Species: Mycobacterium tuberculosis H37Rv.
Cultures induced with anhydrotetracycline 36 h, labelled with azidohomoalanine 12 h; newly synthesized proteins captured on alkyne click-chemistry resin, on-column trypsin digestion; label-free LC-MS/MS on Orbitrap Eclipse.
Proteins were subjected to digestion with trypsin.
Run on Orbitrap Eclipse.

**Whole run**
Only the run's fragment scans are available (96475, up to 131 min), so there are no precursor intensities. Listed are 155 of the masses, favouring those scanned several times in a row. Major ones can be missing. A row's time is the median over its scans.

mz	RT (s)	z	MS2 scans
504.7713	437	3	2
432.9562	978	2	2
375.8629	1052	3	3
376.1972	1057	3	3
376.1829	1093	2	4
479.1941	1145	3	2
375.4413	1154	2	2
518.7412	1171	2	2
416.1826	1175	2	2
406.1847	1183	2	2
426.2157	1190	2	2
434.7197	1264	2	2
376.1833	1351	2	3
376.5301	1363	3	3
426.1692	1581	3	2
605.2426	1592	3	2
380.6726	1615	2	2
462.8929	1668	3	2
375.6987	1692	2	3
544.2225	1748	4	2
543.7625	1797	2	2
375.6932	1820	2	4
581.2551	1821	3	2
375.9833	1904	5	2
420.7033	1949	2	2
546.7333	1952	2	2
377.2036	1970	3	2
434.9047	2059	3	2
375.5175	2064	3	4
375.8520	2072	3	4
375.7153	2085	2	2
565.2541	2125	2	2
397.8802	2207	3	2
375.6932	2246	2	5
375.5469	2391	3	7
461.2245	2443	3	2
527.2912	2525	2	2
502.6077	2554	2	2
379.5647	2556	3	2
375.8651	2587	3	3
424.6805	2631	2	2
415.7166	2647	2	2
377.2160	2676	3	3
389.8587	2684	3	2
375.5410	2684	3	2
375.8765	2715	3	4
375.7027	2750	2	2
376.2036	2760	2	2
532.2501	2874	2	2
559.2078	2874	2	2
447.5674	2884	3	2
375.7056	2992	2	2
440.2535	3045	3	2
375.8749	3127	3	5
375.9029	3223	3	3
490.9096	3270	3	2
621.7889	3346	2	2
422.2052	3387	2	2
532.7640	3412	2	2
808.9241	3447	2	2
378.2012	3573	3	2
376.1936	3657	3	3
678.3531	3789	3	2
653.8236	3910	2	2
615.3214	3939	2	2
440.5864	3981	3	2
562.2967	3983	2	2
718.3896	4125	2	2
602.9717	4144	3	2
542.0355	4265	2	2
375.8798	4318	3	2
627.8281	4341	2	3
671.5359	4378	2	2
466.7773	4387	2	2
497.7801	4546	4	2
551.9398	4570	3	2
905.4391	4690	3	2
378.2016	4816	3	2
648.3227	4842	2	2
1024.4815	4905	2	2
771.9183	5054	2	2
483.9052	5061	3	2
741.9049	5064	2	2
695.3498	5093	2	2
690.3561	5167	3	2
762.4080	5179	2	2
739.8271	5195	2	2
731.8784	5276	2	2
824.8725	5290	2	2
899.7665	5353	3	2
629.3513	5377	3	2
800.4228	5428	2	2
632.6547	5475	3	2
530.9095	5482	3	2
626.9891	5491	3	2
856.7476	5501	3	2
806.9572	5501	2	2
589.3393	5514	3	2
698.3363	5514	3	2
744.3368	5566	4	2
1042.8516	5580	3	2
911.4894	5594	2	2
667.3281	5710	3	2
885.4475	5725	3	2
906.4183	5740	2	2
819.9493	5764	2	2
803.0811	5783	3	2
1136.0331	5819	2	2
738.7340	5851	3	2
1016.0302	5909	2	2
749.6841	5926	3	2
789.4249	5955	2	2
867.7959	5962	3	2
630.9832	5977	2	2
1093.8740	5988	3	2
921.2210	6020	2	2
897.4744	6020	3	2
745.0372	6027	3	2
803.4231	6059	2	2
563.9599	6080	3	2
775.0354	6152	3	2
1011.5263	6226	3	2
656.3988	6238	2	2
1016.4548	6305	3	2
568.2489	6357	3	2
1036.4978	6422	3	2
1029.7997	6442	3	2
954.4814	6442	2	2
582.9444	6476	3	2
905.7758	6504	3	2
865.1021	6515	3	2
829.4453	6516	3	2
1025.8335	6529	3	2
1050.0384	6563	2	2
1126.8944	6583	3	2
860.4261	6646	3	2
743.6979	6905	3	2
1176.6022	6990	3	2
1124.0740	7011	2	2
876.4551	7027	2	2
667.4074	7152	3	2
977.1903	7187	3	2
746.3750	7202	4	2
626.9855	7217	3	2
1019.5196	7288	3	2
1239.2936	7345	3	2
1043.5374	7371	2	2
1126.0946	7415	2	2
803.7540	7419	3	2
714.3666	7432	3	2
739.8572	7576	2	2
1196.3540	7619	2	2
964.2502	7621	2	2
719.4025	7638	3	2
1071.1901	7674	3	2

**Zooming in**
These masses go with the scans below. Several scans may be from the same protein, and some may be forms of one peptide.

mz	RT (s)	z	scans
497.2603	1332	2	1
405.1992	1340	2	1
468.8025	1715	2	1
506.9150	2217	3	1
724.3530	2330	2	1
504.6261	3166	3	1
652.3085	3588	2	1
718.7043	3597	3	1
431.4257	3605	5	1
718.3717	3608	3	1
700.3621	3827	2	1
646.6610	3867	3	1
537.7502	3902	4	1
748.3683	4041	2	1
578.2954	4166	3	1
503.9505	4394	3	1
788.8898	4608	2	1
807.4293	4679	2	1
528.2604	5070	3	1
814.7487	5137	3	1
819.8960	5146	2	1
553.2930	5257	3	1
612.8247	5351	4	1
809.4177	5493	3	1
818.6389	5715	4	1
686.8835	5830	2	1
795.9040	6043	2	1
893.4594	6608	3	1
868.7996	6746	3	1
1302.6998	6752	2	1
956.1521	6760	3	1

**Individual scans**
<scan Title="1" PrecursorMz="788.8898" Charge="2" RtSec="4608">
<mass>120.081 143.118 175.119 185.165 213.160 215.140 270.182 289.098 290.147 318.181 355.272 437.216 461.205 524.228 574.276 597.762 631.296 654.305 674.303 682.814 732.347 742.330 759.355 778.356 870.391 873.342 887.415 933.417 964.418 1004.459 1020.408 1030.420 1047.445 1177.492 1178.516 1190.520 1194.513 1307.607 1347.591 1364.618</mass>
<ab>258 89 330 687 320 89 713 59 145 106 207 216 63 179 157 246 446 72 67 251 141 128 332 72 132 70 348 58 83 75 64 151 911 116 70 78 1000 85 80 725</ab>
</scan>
Peaks accounted for: 120.081 [imm(F)]; 175.119 [y1]; 185.165 [a2]; 213.160 [b2]; 270.182 [b3]; 289.098 [int(C(+57.02)Q)]; 290.147 [y2]; 318.181 [int(GLF)]; 437.216 [y3]; 524.228 [y8²⁺]; 574.276 [y4]; 597.762 [y9²⁺]; 631.296 [y5]; 654.305 [y10²⁺]; 674.303 [y11-NH3²⁺]; 682.814 [y11²⁺]; 732.347 [y12²⁺]; 742.330 [y6-NH3]; 759.355 [y6]; 870.391 [y7-NH3]; 887.415 [y7]; 1030.420 [y8-NH3]; 1047.445 [y8]; 1177.492 [y9-NH3]; 1194.513 [y9]; 1307.607 [y10]; 1347.591 [y11-NH3]; 1364.618 [y11]
Top hit: LVGLFC(+57.02)QQGHFDR
Reliability: confident, 99%

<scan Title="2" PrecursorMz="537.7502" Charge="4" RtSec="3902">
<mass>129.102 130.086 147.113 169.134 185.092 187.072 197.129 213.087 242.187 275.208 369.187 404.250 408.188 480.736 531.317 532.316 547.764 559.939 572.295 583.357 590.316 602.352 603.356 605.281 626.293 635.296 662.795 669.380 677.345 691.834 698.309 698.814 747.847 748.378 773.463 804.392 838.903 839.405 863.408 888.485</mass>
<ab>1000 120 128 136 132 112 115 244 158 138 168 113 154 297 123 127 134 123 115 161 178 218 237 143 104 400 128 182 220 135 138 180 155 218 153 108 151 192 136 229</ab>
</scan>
Peaks accounted for: 130.086 [y3³⁺]; 369.187 [y6²⁺]; 547.764 [y9²⁺]; 605.281 [y10²⁺]; 662.795 [y11²⁺]; 698.309 [y12²⁺]; 698.814 [y12²⁺ M+1]; 747.847 [y13²⁺]; 804.392 [y14²⁺]
Top hit: SGVC(+57.02)HIVADDELDAYDRGR
Reliability: probable, 90%

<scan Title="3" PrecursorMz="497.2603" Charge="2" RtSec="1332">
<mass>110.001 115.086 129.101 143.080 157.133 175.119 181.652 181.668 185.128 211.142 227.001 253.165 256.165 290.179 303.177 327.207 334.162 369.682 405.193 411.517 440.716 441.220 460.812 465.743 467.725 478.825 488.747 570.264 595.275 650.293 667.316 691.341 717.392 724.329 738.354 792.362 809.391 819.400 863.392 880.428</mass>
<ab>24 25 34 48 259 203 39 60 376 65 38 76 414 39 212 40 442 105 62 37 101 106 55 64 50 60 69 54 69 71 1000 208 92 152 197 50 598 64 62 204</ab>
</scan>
Peaks accounted for: 115.086 [int(AA-CO)]; 143.080 [int(AA)]; 157.133 [a2]; 175.119 [y1]; 185.128 [b2]; 256.165 [b3]; 327.207 [b4]; 334.162 [y5²⁺]; 369.682 [y6²⁺]; 440.716 [y8²⁺]; 441.220 [y3]; 488.747 [parent-NH3²⁺]; 570.264 [y4]; 650.293 [y5-NH3]; 667.316 [y5]; 738.354 [y6]; 792.362 [y7-NH3]; 809.391 [y7]; 819.400 [b8]; 863.392 [y8-NH3]; 880.428 [y8]
Top hit: LAAAPEHER
Reliability: confident, 99%

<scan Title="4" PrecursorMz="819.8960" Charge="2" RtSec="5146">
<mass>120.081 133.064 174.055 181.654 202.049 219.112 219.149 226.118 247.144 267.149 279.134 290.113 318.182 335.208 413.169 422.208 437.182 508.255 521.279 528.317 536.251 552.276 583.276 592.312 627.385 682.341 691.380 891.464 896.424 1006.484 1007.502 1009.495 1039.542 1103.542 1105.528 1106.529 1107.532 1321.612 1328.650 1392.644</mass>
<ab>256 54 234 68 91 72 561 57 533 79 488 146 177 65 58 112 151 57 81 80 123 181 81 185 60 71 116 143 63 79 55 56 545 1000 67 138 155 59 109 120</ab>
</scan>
Peaks accounted for: 120.081 [imm(F)]; 219.112 [int(FA)]; 219.149 [a2]; 247.144 [b2]; 290.113 [int(AW(+31.99))]; 318.182 [b3]; 413.169 [int(PDAE)]; 422.208 [y4]; 437.182 [int(FAW(+31.99))]; 508.255 [a4]; 521.279 [y5]; 528.317 [y6-CH4SO]; 536.251 [b4]; 552.276 [y11²⁺]; 583.276 [int(PDAEVA)]; 592.312 [y6]; 627.385 [y7-CH4SO]; 691.380 [y7]; 891.464 [y9]; 1006.484 [y10]; 1039.542 [y11-CH4SO]; 1103.542 [y11]; 1321.612 [y12]; 1328.650 [y13-CH4SO]; 1392.644 [y13]
Top hit: VFAW(+31.99)PDAEVAVM(+15.99)GAK
Reliability: probable, 90%

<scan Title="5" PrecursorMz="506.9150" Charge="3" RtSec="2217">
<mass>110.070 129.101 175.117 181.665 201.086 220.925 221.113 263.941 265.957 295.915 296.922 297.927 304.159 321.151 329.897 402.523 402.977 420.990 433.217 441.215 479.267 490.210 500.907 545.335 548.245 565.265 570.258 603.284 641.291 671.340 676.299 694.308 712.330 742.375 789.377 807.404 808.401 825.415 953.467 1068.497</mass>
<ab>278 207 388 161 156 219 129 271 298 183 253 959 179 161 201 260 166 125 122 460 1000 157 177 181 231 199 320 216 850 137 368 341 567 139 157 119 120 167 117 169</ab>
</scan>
Peaks accounted for: 110.070 [imm(H)]; 175.117 [y1]; 201.086 [b2]; 221.113 [y3²⁺]; 304.159 [y2]; 321.151 [y5²⁺]; 402.523 [y10³⁺]; 433.217 [b4-H2O]; 441.215 [y3]; 500.907 [parent-H2O³⁺]; 548.245 [b5-H2O]; 570.258 [y4]; 603.284 [y10²⁺]; 641.291 [y5]; 676.299 [b6-H2O]; 694.308 [b6]; 712.330 [y6]; 789.377 [b7-H2O]; 807.404 [b7]; 808.401 [b7 M+1]; 825.415 [y7]; 953.467 [y8]; 1068.497 [y9]
Top hit: EALHDQLAAEHER
Reliability: confident, 99%

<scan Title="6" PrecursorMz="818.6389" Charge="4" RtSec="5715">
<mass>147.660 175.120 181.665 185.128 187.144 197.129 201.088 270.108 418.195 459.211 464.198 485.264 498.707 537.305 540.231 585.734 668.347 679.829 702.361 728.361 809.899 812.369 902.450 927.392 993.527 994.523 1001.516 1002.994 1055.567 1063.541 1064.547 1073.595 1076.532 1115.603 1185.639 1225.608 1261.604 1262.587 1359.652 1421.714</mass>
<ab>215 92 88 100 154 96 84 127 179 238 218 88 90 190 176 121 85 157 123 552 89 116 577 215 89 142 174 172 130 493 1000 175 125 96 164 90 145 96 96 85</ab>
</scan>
Peaks accounted for: 197.129 [b2-CH4SO]; 418.195 [y4]; 464.198 [b8²⁺]; 485.264 [int(PHHL)]; 585.734 [b10-H2O²⁺]; 668.347 [y6]; 812.369 [b7]; 902.450 [y8]; 927.392 [b8]; 1001.516 [y9]; 1185.639 [y11]
Top hit: LM(+15.99)AHDDLDC(+57.02)TAAQDAAEQLALVPHHLPTSN isolated at M+1
Reliability: possible, 60%

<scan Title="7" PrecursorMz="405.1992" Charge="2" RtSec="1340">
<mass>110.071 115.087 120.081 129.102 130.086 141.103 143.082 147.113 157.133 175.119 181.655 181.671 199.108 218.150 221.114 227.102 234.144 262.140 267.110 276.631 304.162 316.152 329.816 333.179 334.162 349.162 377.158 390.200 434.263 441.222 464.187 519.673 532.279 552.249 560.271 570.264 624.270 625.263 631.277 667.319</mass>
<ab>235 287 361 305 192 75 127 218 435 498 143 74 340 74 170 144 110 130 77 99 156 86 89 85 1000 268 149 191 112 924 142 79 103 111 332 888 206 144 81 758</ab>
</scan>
Against scan 3, the neutral mass is about 184.12 Da lighter. Shared peaks include that scan's y1, y3, y4, y5 and y5²⁺. Shifted by that mass: that scan's b4 to 143.082 (b2 here).
Peaks accounted for: 110.071 [imm(H)]; 115.087 [a2]; 143.082 [b2]; 175.119 [y1]; 199.108 [int(PE-CO)]; 227.102 [int(PE)]; 267.110 [int(EH)]; 276.631 [y4-H2O²⁺]; 304.162 [y2]; 334.162 [y5²⁺]; 441.222 [y3]; 552.249 [y4-H2O]; 570.264 [y4]; 667.319 [y5]
Top hit: AAPEHER
Reliability: confident, 99%

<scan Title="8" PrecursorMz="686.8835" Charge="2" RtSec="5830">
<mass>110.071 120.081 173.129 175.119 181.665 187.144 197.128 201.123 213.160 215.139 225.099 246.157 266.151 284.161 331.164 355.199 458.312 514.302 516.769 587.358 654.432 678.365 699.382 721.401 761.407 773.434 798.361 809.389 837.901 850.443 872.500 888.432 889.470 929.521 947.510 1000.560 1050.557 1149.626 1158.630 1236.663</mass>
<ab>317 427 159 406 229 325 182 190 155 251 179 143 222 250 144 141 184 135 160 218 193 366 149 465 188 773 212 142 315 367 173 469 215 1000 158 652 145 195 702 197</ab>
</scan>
Peaks accounted for: 175.119 [y1]; 187.144 [a2]; 197.128 [b2-H2O]; 213.160 [int(IV)]; 215.139 [b2]; 246.157 [y2]; 284.161 [b3-H2O]; 331.164 [int(TSAA)]; 355.199 [b4-H2O]; 458.312 [y4]; 587.358 [y5]; 678.365 [parent-NH3²⁺]; 773.434 [y6]; 872.500 [y7]; 929.521 [y8]; 1000.560 [y9]; 1158.630 [y11]
Top hit: ITSAAGVWEIVAR
Reliability: confident, 99%

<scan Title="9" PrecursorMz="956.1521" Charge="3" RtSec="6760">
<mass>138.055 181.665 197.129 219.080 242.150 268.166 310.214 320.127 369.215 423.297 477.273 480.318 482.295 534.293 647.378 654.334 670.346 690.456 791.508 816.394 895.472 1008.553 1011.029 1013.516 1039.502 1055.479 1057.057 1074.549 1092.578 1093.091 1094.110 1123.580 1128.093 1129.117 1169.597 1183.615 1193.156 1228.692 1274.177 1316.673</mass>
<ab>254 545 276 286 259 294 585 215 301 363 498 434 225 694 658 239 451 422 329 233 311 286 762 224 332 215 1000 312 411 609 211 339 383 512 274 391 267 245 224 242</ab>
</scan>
Peaks accounted for: 219.080 [b2]; 320.127 [b3]; 654.334 [y5]; 895.472 [y8]; 1008.553 [y9]; 1011.029 [y19²⁺]; 1123.580 [y10]; 1274.177 [y24²⁺]
Top hit: AM(+15.99)TPISQTPGLLAEAM(+15.99)VDLGAIEHNVR
Reliability: probable, 90%

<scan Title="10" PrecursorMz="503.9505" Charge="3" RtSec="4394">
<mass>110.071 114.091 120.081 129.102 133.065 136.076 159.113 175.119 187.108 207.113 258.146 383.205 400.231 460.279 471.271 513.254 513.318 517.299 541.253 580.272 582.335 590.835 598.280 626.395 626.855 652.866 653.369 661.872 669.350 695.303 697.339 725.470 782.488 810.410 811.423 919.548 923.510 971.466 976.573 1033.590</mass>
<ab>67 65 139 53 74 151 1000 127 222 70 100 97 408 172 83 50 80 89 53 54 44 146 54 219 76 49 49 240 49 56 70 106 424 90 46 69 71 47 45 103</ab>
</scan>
Peaks accounted for: 110.071 [imm(H)]; 120.081 [imm(F)]; 159.113 [a2]; 175.119 [y1]; 187.108 [b2]; 258.146 [b3]; 383.205 [y3-NH3]; 400.231 [y3]; 460.279 [y8²⁺]; 513.318 [y4]; 517.299 [y10²⁺]; 590.835 [y11²⁺]; 626.395 [y5]; 661.872 [y13²⁺]; 725.470 [y6]; 782.488 [y7]; 919.548 [y8]; 976.573 [y9]; 1033.590 [y10]
Top hit: SVAAFGGHGVLIPQR isolated at M+1
Reliability: probable, 90%

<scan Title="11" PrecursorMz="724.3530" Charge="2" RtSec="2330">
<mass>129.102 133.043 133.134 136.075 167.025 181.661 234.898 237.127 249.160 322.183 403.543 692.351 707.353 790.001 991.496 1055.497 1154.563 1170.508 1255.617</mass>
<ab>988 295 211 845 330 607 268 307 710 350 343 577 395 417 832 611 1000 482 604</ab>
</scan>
Peaks accounted for: 136.075 [imm(Y)]; 692.351 [parent-CH4SO²⁺]; 707.353 [y6]; 991.496 [y10-CH4SO]; 1055.497 [y10]; 1154.563 [y11-CH4SO]
Top hit: KTYGGAYIAM(+15.99)NSR
Reliability: possible, 60%

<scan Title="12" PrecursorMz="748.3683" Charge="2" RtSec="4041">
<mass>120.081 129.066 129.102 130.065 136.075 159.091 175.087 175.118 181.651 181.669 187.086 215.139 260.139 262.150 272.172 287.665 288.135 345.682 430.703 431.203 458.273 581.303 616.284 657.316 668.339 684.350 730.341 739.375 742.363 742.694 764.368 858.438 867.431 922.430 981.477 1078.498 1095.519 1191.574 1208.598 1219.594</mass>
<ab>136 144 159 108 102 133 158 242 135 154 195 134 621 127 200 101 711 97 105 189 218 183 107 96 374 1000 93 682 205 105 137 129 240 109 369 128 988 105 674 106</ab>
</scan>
Peaks accounted for: 136.075 [imm(Y)]; 159.091 [imm(W)]; 175.118 [y1]; 260.139 [a2]; 262.150 [y2]; 288.135 [b2]; 581.303 [y5]; 668.339 [y6]; 739.375 [y7]; 867.431 [y8]; 981.477 [y9]; 1078.498 [y10-NH3]; 1095.519 [y10]; 1191.574 [y11-NH3]; 1208.598 [y11]
Top hit: TWLNNQASGYVSR
Reliability: confident, 99%

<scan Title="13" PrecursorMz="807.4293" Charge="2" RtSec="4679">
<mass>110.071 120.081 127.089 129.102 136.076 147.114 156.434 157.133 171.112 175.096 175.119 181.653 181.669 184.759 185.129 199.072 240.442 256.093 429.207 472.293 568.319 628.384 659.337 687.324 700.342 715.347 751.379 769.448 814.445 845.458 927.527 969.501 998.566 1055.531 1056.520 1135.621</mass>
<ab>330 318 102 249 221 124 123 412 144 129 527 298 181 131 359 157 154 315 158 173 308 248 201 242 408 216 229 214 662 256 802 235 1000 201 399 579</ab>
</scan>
Peaks accounted for: 110.071 [imm(H)]; 136.076 [imm(Y)]; 157.133 [a2]; 171.112 [int(LG)]; 175.119 [y1]; 185.129 [b2]; 472.293 [y4]; 568.319 [y11²⁺]; 628.384 [y6]; 659.337 [a6]; 687.324 [b6]; 814.445 [y8]; 927.527 [y9]; 998.566 [y10]; 1135.621 [y11]
Top hit: IAMYHALGEGVSPIR
Reliability: confident, 99%

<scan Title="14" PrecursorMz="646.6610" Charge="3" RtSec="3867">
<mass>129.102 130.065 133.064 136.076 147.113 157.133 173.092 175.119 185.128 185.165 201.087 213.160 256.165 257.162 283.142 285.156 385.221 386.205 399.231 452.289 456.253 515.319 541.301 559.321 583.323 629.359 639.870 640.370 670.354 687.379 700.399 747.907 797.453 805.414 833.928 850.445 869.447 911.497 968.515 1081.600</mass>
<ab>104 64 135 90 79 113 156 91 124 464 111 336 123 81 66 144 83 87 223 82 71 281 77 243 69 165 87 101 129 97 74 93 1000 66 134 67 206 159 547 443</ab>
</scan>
Peaks accounted for: 173.092 [a2]; 175.119 [y1]; 201.087 [b2]; 583.323 [y10²⁺]; 639.870 [y11²⁺]; 640.370 [y11²⁺ M+1]; 747.907 [y13²⁺]; 805.414 [y14²⁺]; 833.928 [y15²⁺]; 869.447 [y16²⁺]
Top hit: AEAGDTDIHALLPESSRR
Reliability: probable, 90%
Apparently also in the isolation window: LVLGNPANPATVK (2+, m/z 647.38): 147.113 [y1]; 213.160 [b2]; 515.319 [y5]; 629.359 [y6]; 700.399 [y7]; 797.453 [y8]; 911.497 [y9]; 968.515 [y10]; 1081.600 [y11]

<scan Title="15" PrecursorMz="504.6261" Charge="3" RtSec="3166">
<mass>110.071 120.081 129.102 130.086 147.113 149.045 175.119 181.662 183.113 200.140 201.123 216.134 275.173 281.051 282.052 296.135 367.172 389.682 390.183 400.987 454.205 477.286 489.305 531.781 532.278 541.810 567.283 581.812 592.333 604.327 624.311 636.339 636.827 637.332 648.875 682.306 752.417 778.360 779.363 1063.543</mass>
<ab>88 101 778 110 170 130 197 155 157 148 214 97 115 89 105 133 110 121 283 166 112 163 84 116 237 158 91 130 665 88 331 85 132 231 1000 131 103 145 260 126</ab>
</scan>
Peaks accounted for: 175.119 [y1]; 216.134 [b2]; 477.286 [y9²⁺]; 541.810 [y10²⁺]; 592.333 [y11²⁺]; 648.875 [y12²⁺]; 752.417 [y7-NH3]
Top hit: SKLTEALAQAPARR
Reliability: probable, 90%
Apparently also in the isolation window: ASHASLGVQVTNDKDTLGAK (4+, m/z 503.77): 147.113 [y1]; 275.173 [y3]; 296.135 [b3]; 367.172 [b4]; 454.205 [b5]; 489.305 [y5]; 604.327 [y6]; 624.311 [b7]

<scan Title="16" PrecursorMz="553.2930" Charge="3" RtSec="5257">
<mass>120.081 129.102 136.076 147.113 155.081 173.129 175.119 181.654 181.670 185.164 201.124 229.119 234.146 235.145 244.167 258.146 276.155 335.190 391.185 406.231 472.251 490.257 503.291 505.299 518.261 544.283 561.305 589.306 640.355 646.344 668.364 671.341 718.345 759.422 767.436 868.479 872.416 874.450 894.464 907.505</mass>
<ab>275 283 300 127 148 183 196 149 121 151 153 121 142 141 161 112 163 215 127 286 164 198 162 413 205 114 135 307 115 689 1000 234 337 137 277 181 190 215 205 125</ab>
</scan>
Peaks accounted for: 129.102 [y1-H2O]; 147.113 [y1]; 258.146 [y2-H2O]; 276.155 [y2]; 391.185 [y3]; 490.257 [y4]; 646.344 [y6]; 671.341 [b8]; 759.422 [y7]; 874.450 [y8]
Top hit: IAGGVDSALDIGVVDEK
Reliability: confident, 99%

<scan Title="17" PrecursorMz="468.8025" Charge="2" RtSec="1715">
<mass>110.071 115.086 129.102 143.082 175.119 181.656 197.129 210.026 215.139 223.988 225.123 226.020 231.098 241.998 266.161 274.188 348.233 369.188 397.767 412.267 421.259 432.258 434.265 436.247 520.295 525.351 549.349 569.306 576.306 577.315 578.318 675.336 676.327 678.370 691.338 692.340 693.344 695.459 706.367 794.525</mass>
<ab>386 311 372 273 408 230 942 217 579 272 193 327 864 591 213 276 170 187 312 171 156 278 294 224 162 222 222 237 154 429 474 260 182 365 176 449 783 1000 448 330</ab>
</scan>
Peaks accounted for: 110.071 [imm(H)]; 115.086 [a2]; 129.102 [y1-H2O]; 143.082 [b2]; 348.233 [y6²⁺]; 397.767 [y7²⁺]; 412.267 [y3]; 421.259 [int(GILH)]; 525.351 [y4]; 695.459 [y6]; 794.525 [y7]
Top hit: AAVGILHKK
Reliability: confident, 98%

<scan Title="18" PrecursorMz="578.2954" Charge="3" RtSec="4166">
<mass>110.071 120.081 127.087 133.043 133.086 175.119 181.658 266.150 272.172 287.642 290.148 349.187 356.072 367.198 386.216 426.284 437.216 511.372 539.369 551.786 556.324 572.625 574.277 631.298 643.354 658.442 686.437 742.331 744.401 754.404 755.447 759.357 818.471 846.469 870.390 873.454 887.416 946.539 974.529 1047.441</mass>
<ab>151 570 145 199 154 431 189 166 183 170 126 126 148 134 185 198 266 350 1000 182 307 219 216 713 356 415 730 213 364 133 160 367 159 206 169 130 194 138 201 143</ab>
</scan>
Relative to scan 1, the neutral mass is about 156.10 Da heavier. Recurring here: that scan's y1, y2, y3, y4, y5, y6, y7 and y8. Shifted by that mass: that scan's b3 to 426.284 (b4 here).
Peaks accounted for: 110.071 [imm(H)]; 120.081 [imm(F)]; 127.087 [b2-NH3²⁺]; 133.043 [imm(C(cam))]; 175.119 [y1]; 287.642 [y4²⁺]; 290.148 [y2]; 426.284 [b4]; 437.216 [y3]; 511.372 [a5]; 539.369 [b5]; 572.625 [parent-NH3³⁺]; 574.277 [y4]; 631.298 [y5]; 658.442 [a6]; 686.437 [b6]; 742.331 [y6-NH3]; 759.357 [y6]; 818.471 [a7]; 846.469 [b7]; 870.390 [y7-NH3]; 887.416 [y7]; 946.539 [a8]; 974.529 [b8]; 1047.441 [y8]
Top hit: RLVGLFC(+57.02)QQGHFDR
Reliability: confident, 99%

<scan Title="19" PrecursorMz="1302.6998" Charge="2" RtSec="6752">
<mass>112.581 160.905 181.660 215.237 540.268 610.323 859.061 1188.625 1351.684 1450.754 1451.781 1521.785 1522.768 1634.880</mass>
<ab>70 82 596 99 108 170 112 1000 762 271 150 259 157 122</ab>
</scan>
Peaks accounted for: 540.268 [b5-NH3]; 1188.625 [y12]; 1351.684 [y13]; 1450.754 [y14]; 1521.785 [y15]; 1634.880 [y16]
Top hit: ITVNELAQTLAVYPSLSGSITEAAR
Reliability: possible, 60%

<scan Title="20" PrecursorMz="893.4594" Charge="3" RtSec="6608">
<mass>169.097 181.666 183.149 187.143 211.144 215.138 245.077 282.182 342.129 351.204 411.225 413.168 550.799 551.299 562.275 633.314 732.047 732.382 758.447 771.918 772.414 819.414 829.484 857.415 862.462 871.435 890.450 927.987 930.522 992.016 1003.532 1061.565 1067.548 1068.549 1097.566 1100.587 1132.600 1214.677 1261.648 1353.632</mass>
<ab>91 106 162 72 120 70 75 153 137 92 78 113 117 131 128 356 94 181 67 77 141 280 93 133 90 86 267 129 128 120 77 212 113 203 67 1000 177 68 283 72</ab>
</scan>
Peaks accounted for: 183.149 [int(LP-CO)]; 187.143 [a2]; 211.144 [int(LP)]; 215.138 [b2]; 282.182 [int(PLA)]; 550.799 [y11²⁺]; 551.299 [y11²⁺ M+1]; 562.275 [y5]; 633.314 [y6]; 732.382 [y7]; 819.414 [y8]; 862.462 [b9]; 871.435 [y17-H2O²⁺]; 890.450 [y9]; 1003.532 [y10]; 1100.587 [y11]
Top hit: TLATGIYAAGDC(+57.02)TGLLPLASVAAMQGR
Reliability: probable, 90%
Apparently also in the isolation window: DEPAIEAMTAEIQAAVK (2+, m/z 893.95): 245.077 [b2]; 342.129 [b3]; 413.168 [b4]; 930.522 [y9]; 1061.565 [y10]; 1132.600 [y11]; 1261.648 [y12]

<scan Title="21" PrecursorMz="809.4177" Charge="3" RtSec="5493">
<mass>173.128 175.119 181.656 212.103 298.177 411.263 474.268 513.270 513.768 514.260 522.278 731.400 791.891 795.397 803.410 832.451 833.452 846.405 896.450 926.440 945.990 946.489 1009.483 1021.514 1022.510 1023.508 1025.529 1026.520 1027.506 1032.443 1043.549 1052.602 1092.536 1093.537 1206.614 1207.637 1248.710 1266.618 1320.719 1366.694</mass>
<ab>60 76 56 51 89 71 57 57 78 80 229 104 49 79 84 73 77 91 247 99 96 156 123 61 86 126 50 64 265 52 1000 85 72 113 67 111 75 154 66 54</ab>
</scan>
Peaks accounted for: 173.128 [a2]; 175.119 [y1]; 212.103 [int(PN)]; 474.268 [y4]; 513.270 [y10-H2O²⁺]; 513.768 [y10-NH3²⁺]; 522.278 [y10²⁺]; 731.400 [y7]; 795.397 [b8]; 803.410 [parent-H2O³⁺]; 832.451 [y8]; 833.452 [y8 M+1]; 926.440 [b9]; 946.489 [y9]; 1009.483 [b10-H2O]; 1025.529 [y10-H2O]; 1026.520 [y10-NH3]; 1043.549 [y10]; 1266.618 [b13-H2O]
Top hit: TVEGSHALMTIGSVPNTSGLGLER
Reliability: probable, 90%

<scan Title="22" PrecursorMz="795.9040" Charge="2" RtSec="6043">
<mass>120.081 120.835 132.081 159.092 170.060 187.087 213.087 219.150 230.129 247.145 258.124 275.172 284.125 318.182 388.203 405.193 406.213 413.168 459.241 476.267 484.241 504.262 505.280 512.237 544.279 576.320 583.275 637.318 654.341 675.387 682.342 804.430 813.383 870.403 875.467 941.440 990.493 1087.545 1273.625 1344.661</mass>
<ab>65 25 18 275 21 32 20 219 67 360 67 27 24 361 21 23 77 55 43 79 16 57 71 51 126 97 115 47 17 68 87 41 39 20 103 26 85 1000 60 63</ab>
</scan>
Compared with scan 4, the neutral mass is about 47.98 Da lighter. The peaks in common include that scan's b2 and b3. Moved by the same mass: that scan's y12 to 1273.625, y13 to 1344.661.
Peaks accounted for: 120.081 [imm(F)]; 159.092 [imm(W)]; 213.087 [int(PD)]; 219.150 [a2]; 230.129 [int(AW-CO)]; 247.145 [b2]; 258.124 [int(AW)]; 275.172 [y3]; 284.125 [int(PDA)]; 318.182 [b3]; 388.203 [y4-H2O]; 405.193 [int(FAW)]; 406.213 [y4]; 413.168 [int(PDAE)]; 476.267 [a4]; 504.262 [b4]; 505.280 [y5]; 512.237 [int(PDAEV)]; 544.279 [y11²⁺]; 576.320 [y6]; 583.275 [int(PDAEVA)]; 637.318 [y12²⁺]; 675.387 [y7]; 804.430 [y8]; 875.467 [y9]; 990.493 [y10]; 1087.545 [y11]; 1273.625 [y12]; 1344.661 [y13]
Top hit: VFAWPDAEVAVMGAK
Reliability: confident, 99%

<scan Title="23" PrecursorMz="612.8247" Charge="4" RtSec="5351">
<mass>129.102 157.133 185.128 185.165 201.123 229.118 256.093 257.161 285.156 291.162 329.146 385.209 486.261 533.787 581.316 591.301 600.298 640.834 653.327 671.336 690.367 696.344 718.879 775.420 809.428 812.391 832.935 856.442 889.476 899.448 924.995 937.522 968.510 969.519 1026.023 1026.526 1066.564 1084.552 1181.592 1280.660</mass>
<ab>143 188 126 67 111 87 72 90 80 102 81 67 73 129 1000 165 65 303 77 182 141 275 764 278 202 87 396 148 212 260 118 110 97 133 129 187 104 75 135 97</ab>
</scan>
Relative to scan 16, this peptide measures about 790.41 Da heavier. Recurring here: scan 16's b8. Moved by the same mass: scan 16's y1 to 937.522 (y8 here), y2 to 1066.564 (y9 here), y3 to 1181.592 (y10 here), y4 to 1280.660 (y11 here).
Peaks accounted for: 157.133 [a2]; 185.128 [b2]; 201.123 [int(LD-CO)]; 229.118 [int(LD)]; 285.156 [int(AGGV)]; 291.162 [y5²⁺]; 329.146 [int(GGVD)]; 385.209 [int(DIGV)]; 533.787 [y9²⁺]; 581.316 [y5]; 591.301 [y10²⁺]; 600.298 [b7]; 640.834 [y11²⁺]; 653.327 [b8-H2O]; 671.336 [b8]; 690.367 [y12²⁺]; 696.344 [y6]; 718.879 [y13²⁺]; 775.420 [y14²⁺]; 809.428 [y7]; 832.935 [y15²⁺]; 889.476 [y16²⁺]; 899.448 [b10]; 924.995 [y17²⁺]; 937.522 [y8]; 968.510 [y18²⁺]; 1026.023 [y19²⁺]; 1026.526 [y19²⁺ M+1]; 1066.564 [y9]; 1181.592 [y10]; 1280.660 [y11]
Top hit: IAGGVDSALDIGVVDEKIDPAHTR
Reliability: confident, 99%

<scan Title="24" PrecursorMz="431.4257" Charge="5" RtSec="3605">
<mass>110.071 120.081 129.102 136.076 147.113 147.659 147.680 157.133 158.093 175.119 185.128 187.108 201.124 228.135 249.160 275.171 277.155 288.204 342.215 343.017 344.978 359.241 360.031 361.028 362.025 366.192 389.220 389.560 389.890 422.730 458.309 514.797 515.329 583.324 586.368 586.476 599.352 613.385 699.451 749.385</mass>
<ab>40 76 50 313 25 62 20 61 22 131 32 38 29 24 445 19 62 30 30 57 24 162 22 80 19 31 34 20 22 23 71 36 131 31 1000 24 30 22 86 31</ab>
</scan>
Peaks accounted for: 110.071 [imm(H)]; 158.093 [y1-NH3]; 175.119 [y1]; 366.192 [y6²⁺]; 389.220 [y10³⁺]; 422.730 [y7²⁺]; 514.797 [y9²⁺]; 583.324 [y10²⁺]
Top hit: SKAEAGDTDIHALLPESSRR
Reliability: likely, 65%
Apparently also in the isolation window: YIAGVLAR (2+, m/z 431.76): 277.155 [b2]; 359.241 [y3]; 458.309 [y4]; 515.329 [y5]; 586.368 [y6]; 699.451 [y7]

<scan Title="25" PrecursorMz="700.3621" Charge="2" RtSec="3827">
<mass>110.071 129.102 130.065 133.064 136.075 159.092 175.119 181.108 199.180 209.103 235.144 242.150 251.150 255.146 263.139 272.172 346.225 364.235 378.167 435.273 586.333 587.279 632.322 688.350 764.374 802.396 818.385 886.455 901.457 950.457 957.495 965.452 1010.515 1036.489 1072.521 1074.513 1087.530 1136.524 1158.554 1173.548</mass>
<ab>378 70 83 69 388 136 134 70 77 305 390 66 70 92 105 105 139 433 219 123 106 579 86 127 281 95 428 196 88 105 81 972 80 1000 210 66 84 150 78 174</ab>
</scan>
Peaks accounted for: 110.071 [imm(H)]; 175.119 [y1]; 181.108 [int(HA-CO)]; 199.180 [a2]; 209.103 [int(HA)]; 251.150 [int(LH)]; 255.146 [y2-NH3]; 272.172 [y2]; 346.225 [b3-H2O]; 364.235 [b3]; 435.273 [b4]; 587.279 [y10²⁺]; 632.322 [y5]; 818.385 [y7]; 965.452 [y8]; 1036.489 [y9]; 1173.548 [y10]
Top hit: LLHAFGEC(+57.02)TVPR
Reliability: confident, 99%
Apparently also in the isolation window: YVDAWGGM(+15.99)IQSR (2+, m/z 699.83): 263.139 [b2]; 378.167 [b3]; 764.374 [y7]; 950.457 [y8]; 1136.524 [y10]

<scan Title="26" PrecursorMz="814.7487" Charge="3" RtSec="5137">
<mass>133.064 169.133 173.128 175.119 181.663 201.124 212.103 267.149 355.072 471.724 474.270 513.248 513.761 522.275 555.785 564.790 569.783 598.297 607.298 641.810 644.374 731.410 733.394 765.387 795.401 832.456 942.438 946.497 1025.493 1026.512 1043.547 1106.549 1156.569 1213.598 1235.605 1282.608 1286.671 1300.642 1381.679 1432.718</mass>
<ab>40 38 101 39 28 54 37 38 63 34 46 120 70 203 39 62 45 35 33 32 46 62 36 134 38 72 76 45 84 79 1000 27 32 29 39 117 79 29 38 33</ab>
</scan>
Relative to scan 21, this peptide measures about 15.99 Da heavier. Shared peaks include scan 21's b8, y1, y4, y7, y8, y9, y10 and y10²⁺. Shifted by that mass: that scan's b9 to 942.438.
Peaks accounted for: 173.128 [a2]; 175.119 [y1]; 201.124 [b2]; 212.103 [int(PN)]; 471.724 [b9²⁺]; 474.270 [y4]; 513.761 [y10-NH3²⁺]; 522.275 [y10²⁺]; 569.783 [b11-H2O²⁺]; 598.297 [b12-H2O²⁺]; 607.298 [b12²⁺]; 641.810 [b13-H2O²⁺]; 644.374 [y6]; 731.410 [y7]; 795.401 [b8]; 832.456 [y8]; 942.438 [b9]; 946.497 [y9]; 1043.547 [y10]; 1156.569 [b11]; 1213.598 [b12]; 1282.608 [b13-H2O]; 1286.671 [y13]; 1381.679 [b14-H2O]
Top hit: TVEGSHALM(+15.99)TIGSVPNTSGLGLER
Reliability: confident, 99%

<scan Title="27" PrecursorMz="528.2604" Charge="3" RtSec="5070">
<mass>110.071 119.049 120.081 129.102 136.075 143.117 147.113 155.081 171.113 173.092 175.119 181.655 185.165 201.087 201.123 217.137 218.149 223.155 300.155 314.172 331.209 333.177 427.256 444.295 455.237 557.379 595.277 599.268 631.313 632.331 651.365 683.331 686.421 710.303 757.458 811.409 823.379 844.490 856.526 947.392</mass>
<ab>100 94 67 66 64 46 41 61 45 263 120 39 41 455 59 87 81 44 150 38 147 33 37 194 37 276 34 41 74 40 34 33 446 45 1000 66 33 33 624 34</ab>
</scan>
Peaks accounted for: 110.071 [imm(H)]; 120.081 [imm(F)]; 129.102 [y1-H2O]; 147.113 [y1]; 201.123 [y2-NH3]; 218.149 [y2]; 333.177 [y3]; 595.277 [y5]; 710.303 [y6]; 823.379 [y7]
Top hit: APHLGFHIDFDDAK
Reliability: probable, 90%
Apparently also in the isolation window: AEVAELLGVR (2+, m/z 528.81): 175.119 [y1]; 201.087 [b2]; 300.155 [b3]; 331.209 [y3]; 444.295 [y4]; 557.379 [y5]; 686.421 [y6]; 757.458 [y7]; 856.526 [y8]

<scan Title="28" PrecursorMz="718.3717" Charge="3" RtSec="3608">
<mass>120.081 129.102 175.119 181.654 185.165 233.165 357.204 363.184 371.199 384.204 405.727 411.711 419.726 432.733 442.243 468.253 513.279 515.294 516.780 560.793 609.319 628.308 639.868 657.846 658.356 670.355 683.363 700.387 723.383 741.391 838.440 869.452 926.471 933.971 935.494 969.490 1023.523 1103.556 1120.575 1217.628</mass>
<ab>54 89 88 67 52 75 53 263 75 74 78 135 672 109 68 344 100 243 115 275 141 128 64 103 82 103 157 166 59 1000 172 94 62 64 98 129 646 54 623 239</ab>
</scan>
Against scan 14, the neutral mass is about 215.13 Da heavier. The peaks in common include scan 14's y1, y11²⁺ and y16²⁺.
Peaks accounted for: 175.119 [y1]; 639.868 [y11²⁺]; 869.452 [y16²⁺]; 933.971 [y17²⁺]; 969.490 [y18²⁺]
Top hit: SKAEAGDTDIHALLPESSRR
Reliability: probable, 90%
Apparently also in the isolation window: IDIRGDAPPPPPGQPEPGVSR (3+, m/z 718.05): 515.294 [y5]; 670.355 [b6]; 741.391 [b7]; 838.440 [b8]; 926.471 [y9]; 935.494 [b9]; 1023.523 [y10]; 1120.575 [y11]; 1217.628 [y12]

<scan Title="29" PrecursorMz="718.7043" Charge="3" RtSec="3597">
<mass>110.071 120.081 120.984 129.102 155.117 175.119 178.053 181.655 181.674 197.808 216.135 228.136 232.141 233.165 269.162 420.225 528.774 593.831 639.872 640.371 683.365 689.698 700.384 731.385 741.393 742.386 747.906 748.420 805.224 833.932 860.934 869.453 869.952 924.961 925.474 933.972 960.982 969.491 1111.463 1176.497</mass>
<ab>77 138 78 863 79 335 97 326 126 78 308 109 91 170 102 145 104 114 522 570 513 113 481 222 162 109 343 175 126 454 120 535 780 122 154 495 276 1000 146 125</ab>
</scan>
Peaks accounted for: 110.071 [imm(H)]; 175.119 [y1]; 216.135 [b2]; 269.162 [b3-H2O]; 639.872 [y11²⁺]; 640.371 [y11²⁺ M+1]; 731.385 [y6]; 747.906 [y13²⁺]; 833.932 [y15²⁺]; 860.934 [y16-NH3²⁺]; 869.453 [y16²⁺]; 869.952 [y16²⁺ M+1]; 924.961 [y17-H2O²⁺]; 933.972 [y17²⁺]; 960.982 [y18-NH3²⁺]; 969.491 [y18²⁺]
Top hit: SKAEAGDTDIHALLPESSRR isolated at M+1
Reliability: probable, 90%

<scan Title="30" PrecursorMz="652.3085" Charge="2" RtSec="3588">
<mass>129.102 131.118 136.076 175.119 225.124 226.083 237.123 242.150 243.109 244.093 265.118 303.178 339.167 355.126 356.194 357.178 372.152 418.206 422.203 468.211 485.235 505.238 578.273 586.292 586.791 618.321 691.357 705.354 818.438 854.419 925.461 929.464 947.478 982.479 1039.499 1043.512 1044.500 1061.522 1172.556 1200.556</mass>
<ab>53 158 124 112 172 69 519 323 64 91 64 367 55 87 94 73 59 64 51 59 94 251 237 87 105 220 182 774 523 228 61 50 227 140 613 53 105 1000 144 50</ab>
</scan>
Peaks accounted for: 136.076 [imm(Y)]; 175.119 [y1]; 237.123 [a2]; 265.118 [b2]; 578.273 [y5]; 691.357 [y6]; 854.419 [y7]; 925.461 [y8]; 982.479 [y9]; 1039.499 [y10]
Top hit: TYGGAYIAMNSR
Reliability: confident, 99%
Apparently also in the isolation window: IQNELSLSDAGR (2+, m/z 651.84): 242.150 [b2]; 303.178 [y3]; 356.194 [b3]; 418.206 [y4]; 485.235 [b4]; 505.238 [y5]; 618.321 [y6]; 705.354 [y7]; 818.438 [y8]; 947.478 [y9]; 1061.522 [y10]

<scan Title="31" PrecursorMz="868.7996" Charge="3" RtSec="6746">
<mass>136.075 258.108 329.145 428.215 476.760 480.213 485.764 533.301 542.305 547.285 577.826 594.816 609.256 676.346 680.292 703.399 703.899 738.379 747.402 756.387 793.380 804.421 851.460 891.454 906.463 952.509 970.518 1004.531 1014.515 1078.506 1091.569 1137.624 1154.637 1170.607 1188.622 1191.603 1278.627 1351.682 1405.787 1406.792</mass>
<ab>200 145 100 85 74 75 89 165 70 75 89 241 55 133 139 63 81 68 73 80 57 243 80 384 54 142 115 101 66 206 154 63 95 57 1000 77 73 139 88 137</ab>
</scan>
Peaks accounted for: 136.075 [imm(Y)]; 428.215 [int(NELA)]; 547.285 [y5]; 594.816 [y12²⁺]; 676.346 [y13²⁺]; 747.402 [y7]; 804.421 [y8]; 851.460 [b8-H2O]; 891.454 [y9]; 952.509 [b9-H2O]; 970.518 [b9]; 1004.531 [y10]; 1091.569 [y11]; 1137.624 [b11-NH3]; 1154.637 [b11]; 1170.607 [y12-H2O]; 1188.622 [y12]; 1351.682 [y13]
Top hit: ITVNELAQTLAVYPSLSGSITEAAR
Reliability: probable, 90%
Apparently also in the isolation window: EQIAATAAISAGDQSIGDLIAEAM(+15.99)DK (3+, m/z 869.09): 258.108 [b2]; 480.213 [y4]; 609.256 [y5]; 680.292 [y6]; 756.387 [b8]; 793.380 [y7]; 906.463 [y8]; 1078.506 [y10]; 1278.627 [y12]

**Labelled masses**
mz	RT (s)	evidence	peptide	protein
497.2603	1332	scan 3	LAAAPEHER	accD6
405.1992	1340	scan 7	AAPEHER	accD6
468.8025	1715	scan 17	AAVGILHKK	accD6
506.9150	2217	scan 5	EALHDQLAAEHER	accD6
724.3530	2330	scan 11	KTYGGAYIAM(+15.99)NSR (uncertain)	accD6, if the peptide is right
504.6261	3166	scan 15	SKLTEALAQAPARR	accD6
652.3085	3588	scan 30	TYGGAYIAMNSR	accD6
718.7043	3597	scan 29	SKAEAGDTDIHALLPESSRR isolated at M+1	accD6
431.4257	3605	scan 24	SKAEAGDTDIHALLPESSRR (uncertain)	accD6, if the peptide is right
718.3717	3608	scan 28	SKAEAGDTDIHALLPESSRR	accD6
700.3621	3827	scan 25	LLHAFGEC(+57.02)TVPR	accD6
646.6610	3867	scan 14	AEAGDTDIHALLPESSRR	accD6
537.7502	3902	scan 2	SGVC(+57.02)HIVADDELDAYDRGR	accD6
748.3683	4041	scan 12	TWLNNQASGYVSR	Nucleotidyl transferase of uncharacterized function (DUF2204) (A0A655HPJ5)
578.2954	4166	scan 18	RLVGLFC(+57.02)QQGHFDR	accD6
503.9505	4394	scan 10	SVAAFGGHGVLIPQR isolated at M+1	Rv3579c
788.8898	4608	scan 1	LVGLFC(+57.02)QQGHFDR	accD6
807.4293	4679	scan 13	IAMYHALGEGVSPIR	lpdA
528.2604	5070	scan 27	APHLGFHIDFDDAK	lpdA
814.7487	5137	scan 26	TVEGSHALM(+15.99)TIGSVPNTSGLGLER	lpdA
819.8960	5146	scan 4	VFAW(+31.99)PDAEVAVM(+15.99)GAK	accD6
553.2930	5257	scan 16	IAGGVDSALDIGVVDEK	accD6
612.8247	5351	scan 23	IAGGVDSALDIGVVDEKIDPAHTR	accD6
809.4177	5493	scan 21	TVEGSHALMTIGSVPNTSGLGLER	lpdA
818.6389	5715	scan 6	LM(+15.99)AHDDLDC(+57.02)TAAQDAAEQLALVPHHLPTSN isolated at M+1 (uncertain)	lpdA, if the peptide is right
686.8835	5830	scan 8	ITSAAGVWEIVAR	Nucleotidyl transferase of uncharacterized function (DUF2204) (A0A655HPJ5)
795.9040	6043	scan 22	VFAWPDAEVAVMGAK	accD6
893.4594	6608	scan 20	TLATGIYAAGDC(+57.02)TGLLPLASVAAMQGR	lpdA
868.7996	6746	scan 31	ITVNELAQTLAVYPSLSGSITEAAR	lpdA
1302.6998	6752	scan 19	ITVNELAQTLAVYPSLSGSITEAAR (uncertain)	lpdA, if the peptide is right
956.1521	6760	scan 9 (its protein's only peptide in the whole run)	AM(+15.99)TPISQTPGLLAEAM(+15.99)VDLGAIEHNVR	alr (rests on one peptide)

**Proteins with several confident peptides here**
- Scans 1, 2, 3, 4, 5, 7, 14, 15, 16, 17, 18, 22, 23, 25, 28, 29 and 30: 15 peptides of Biotin-dependent acetyl-/propionyl-coenzyme A carboxylase beta6 subunit (accD6, P9WQH5). These scans cover residues 188-240, 344-355, 363-374, 381-404 and 406-465 of its 473 residues. Scans 11 and 24 may belong here too.
- Scans 8 and 12: 2 peptides of Nucleotidyl transferase of uncharacterized function (DUF2204) (ERS007679_00229, A0A655HPJ5). These scans cover residues 555-567 and 617-629 of its 650 residues.
- Scans 13, 20, 21, 26, 27 and 31: 5 peptides of NAD(P)H dehydrogenase (quinone) (lpdA, P9WHH7). These scans cover residues 67-80, 265-288, 307-348 and 438-462 of its 493 residues. Scans 6 and 19 may belong here too.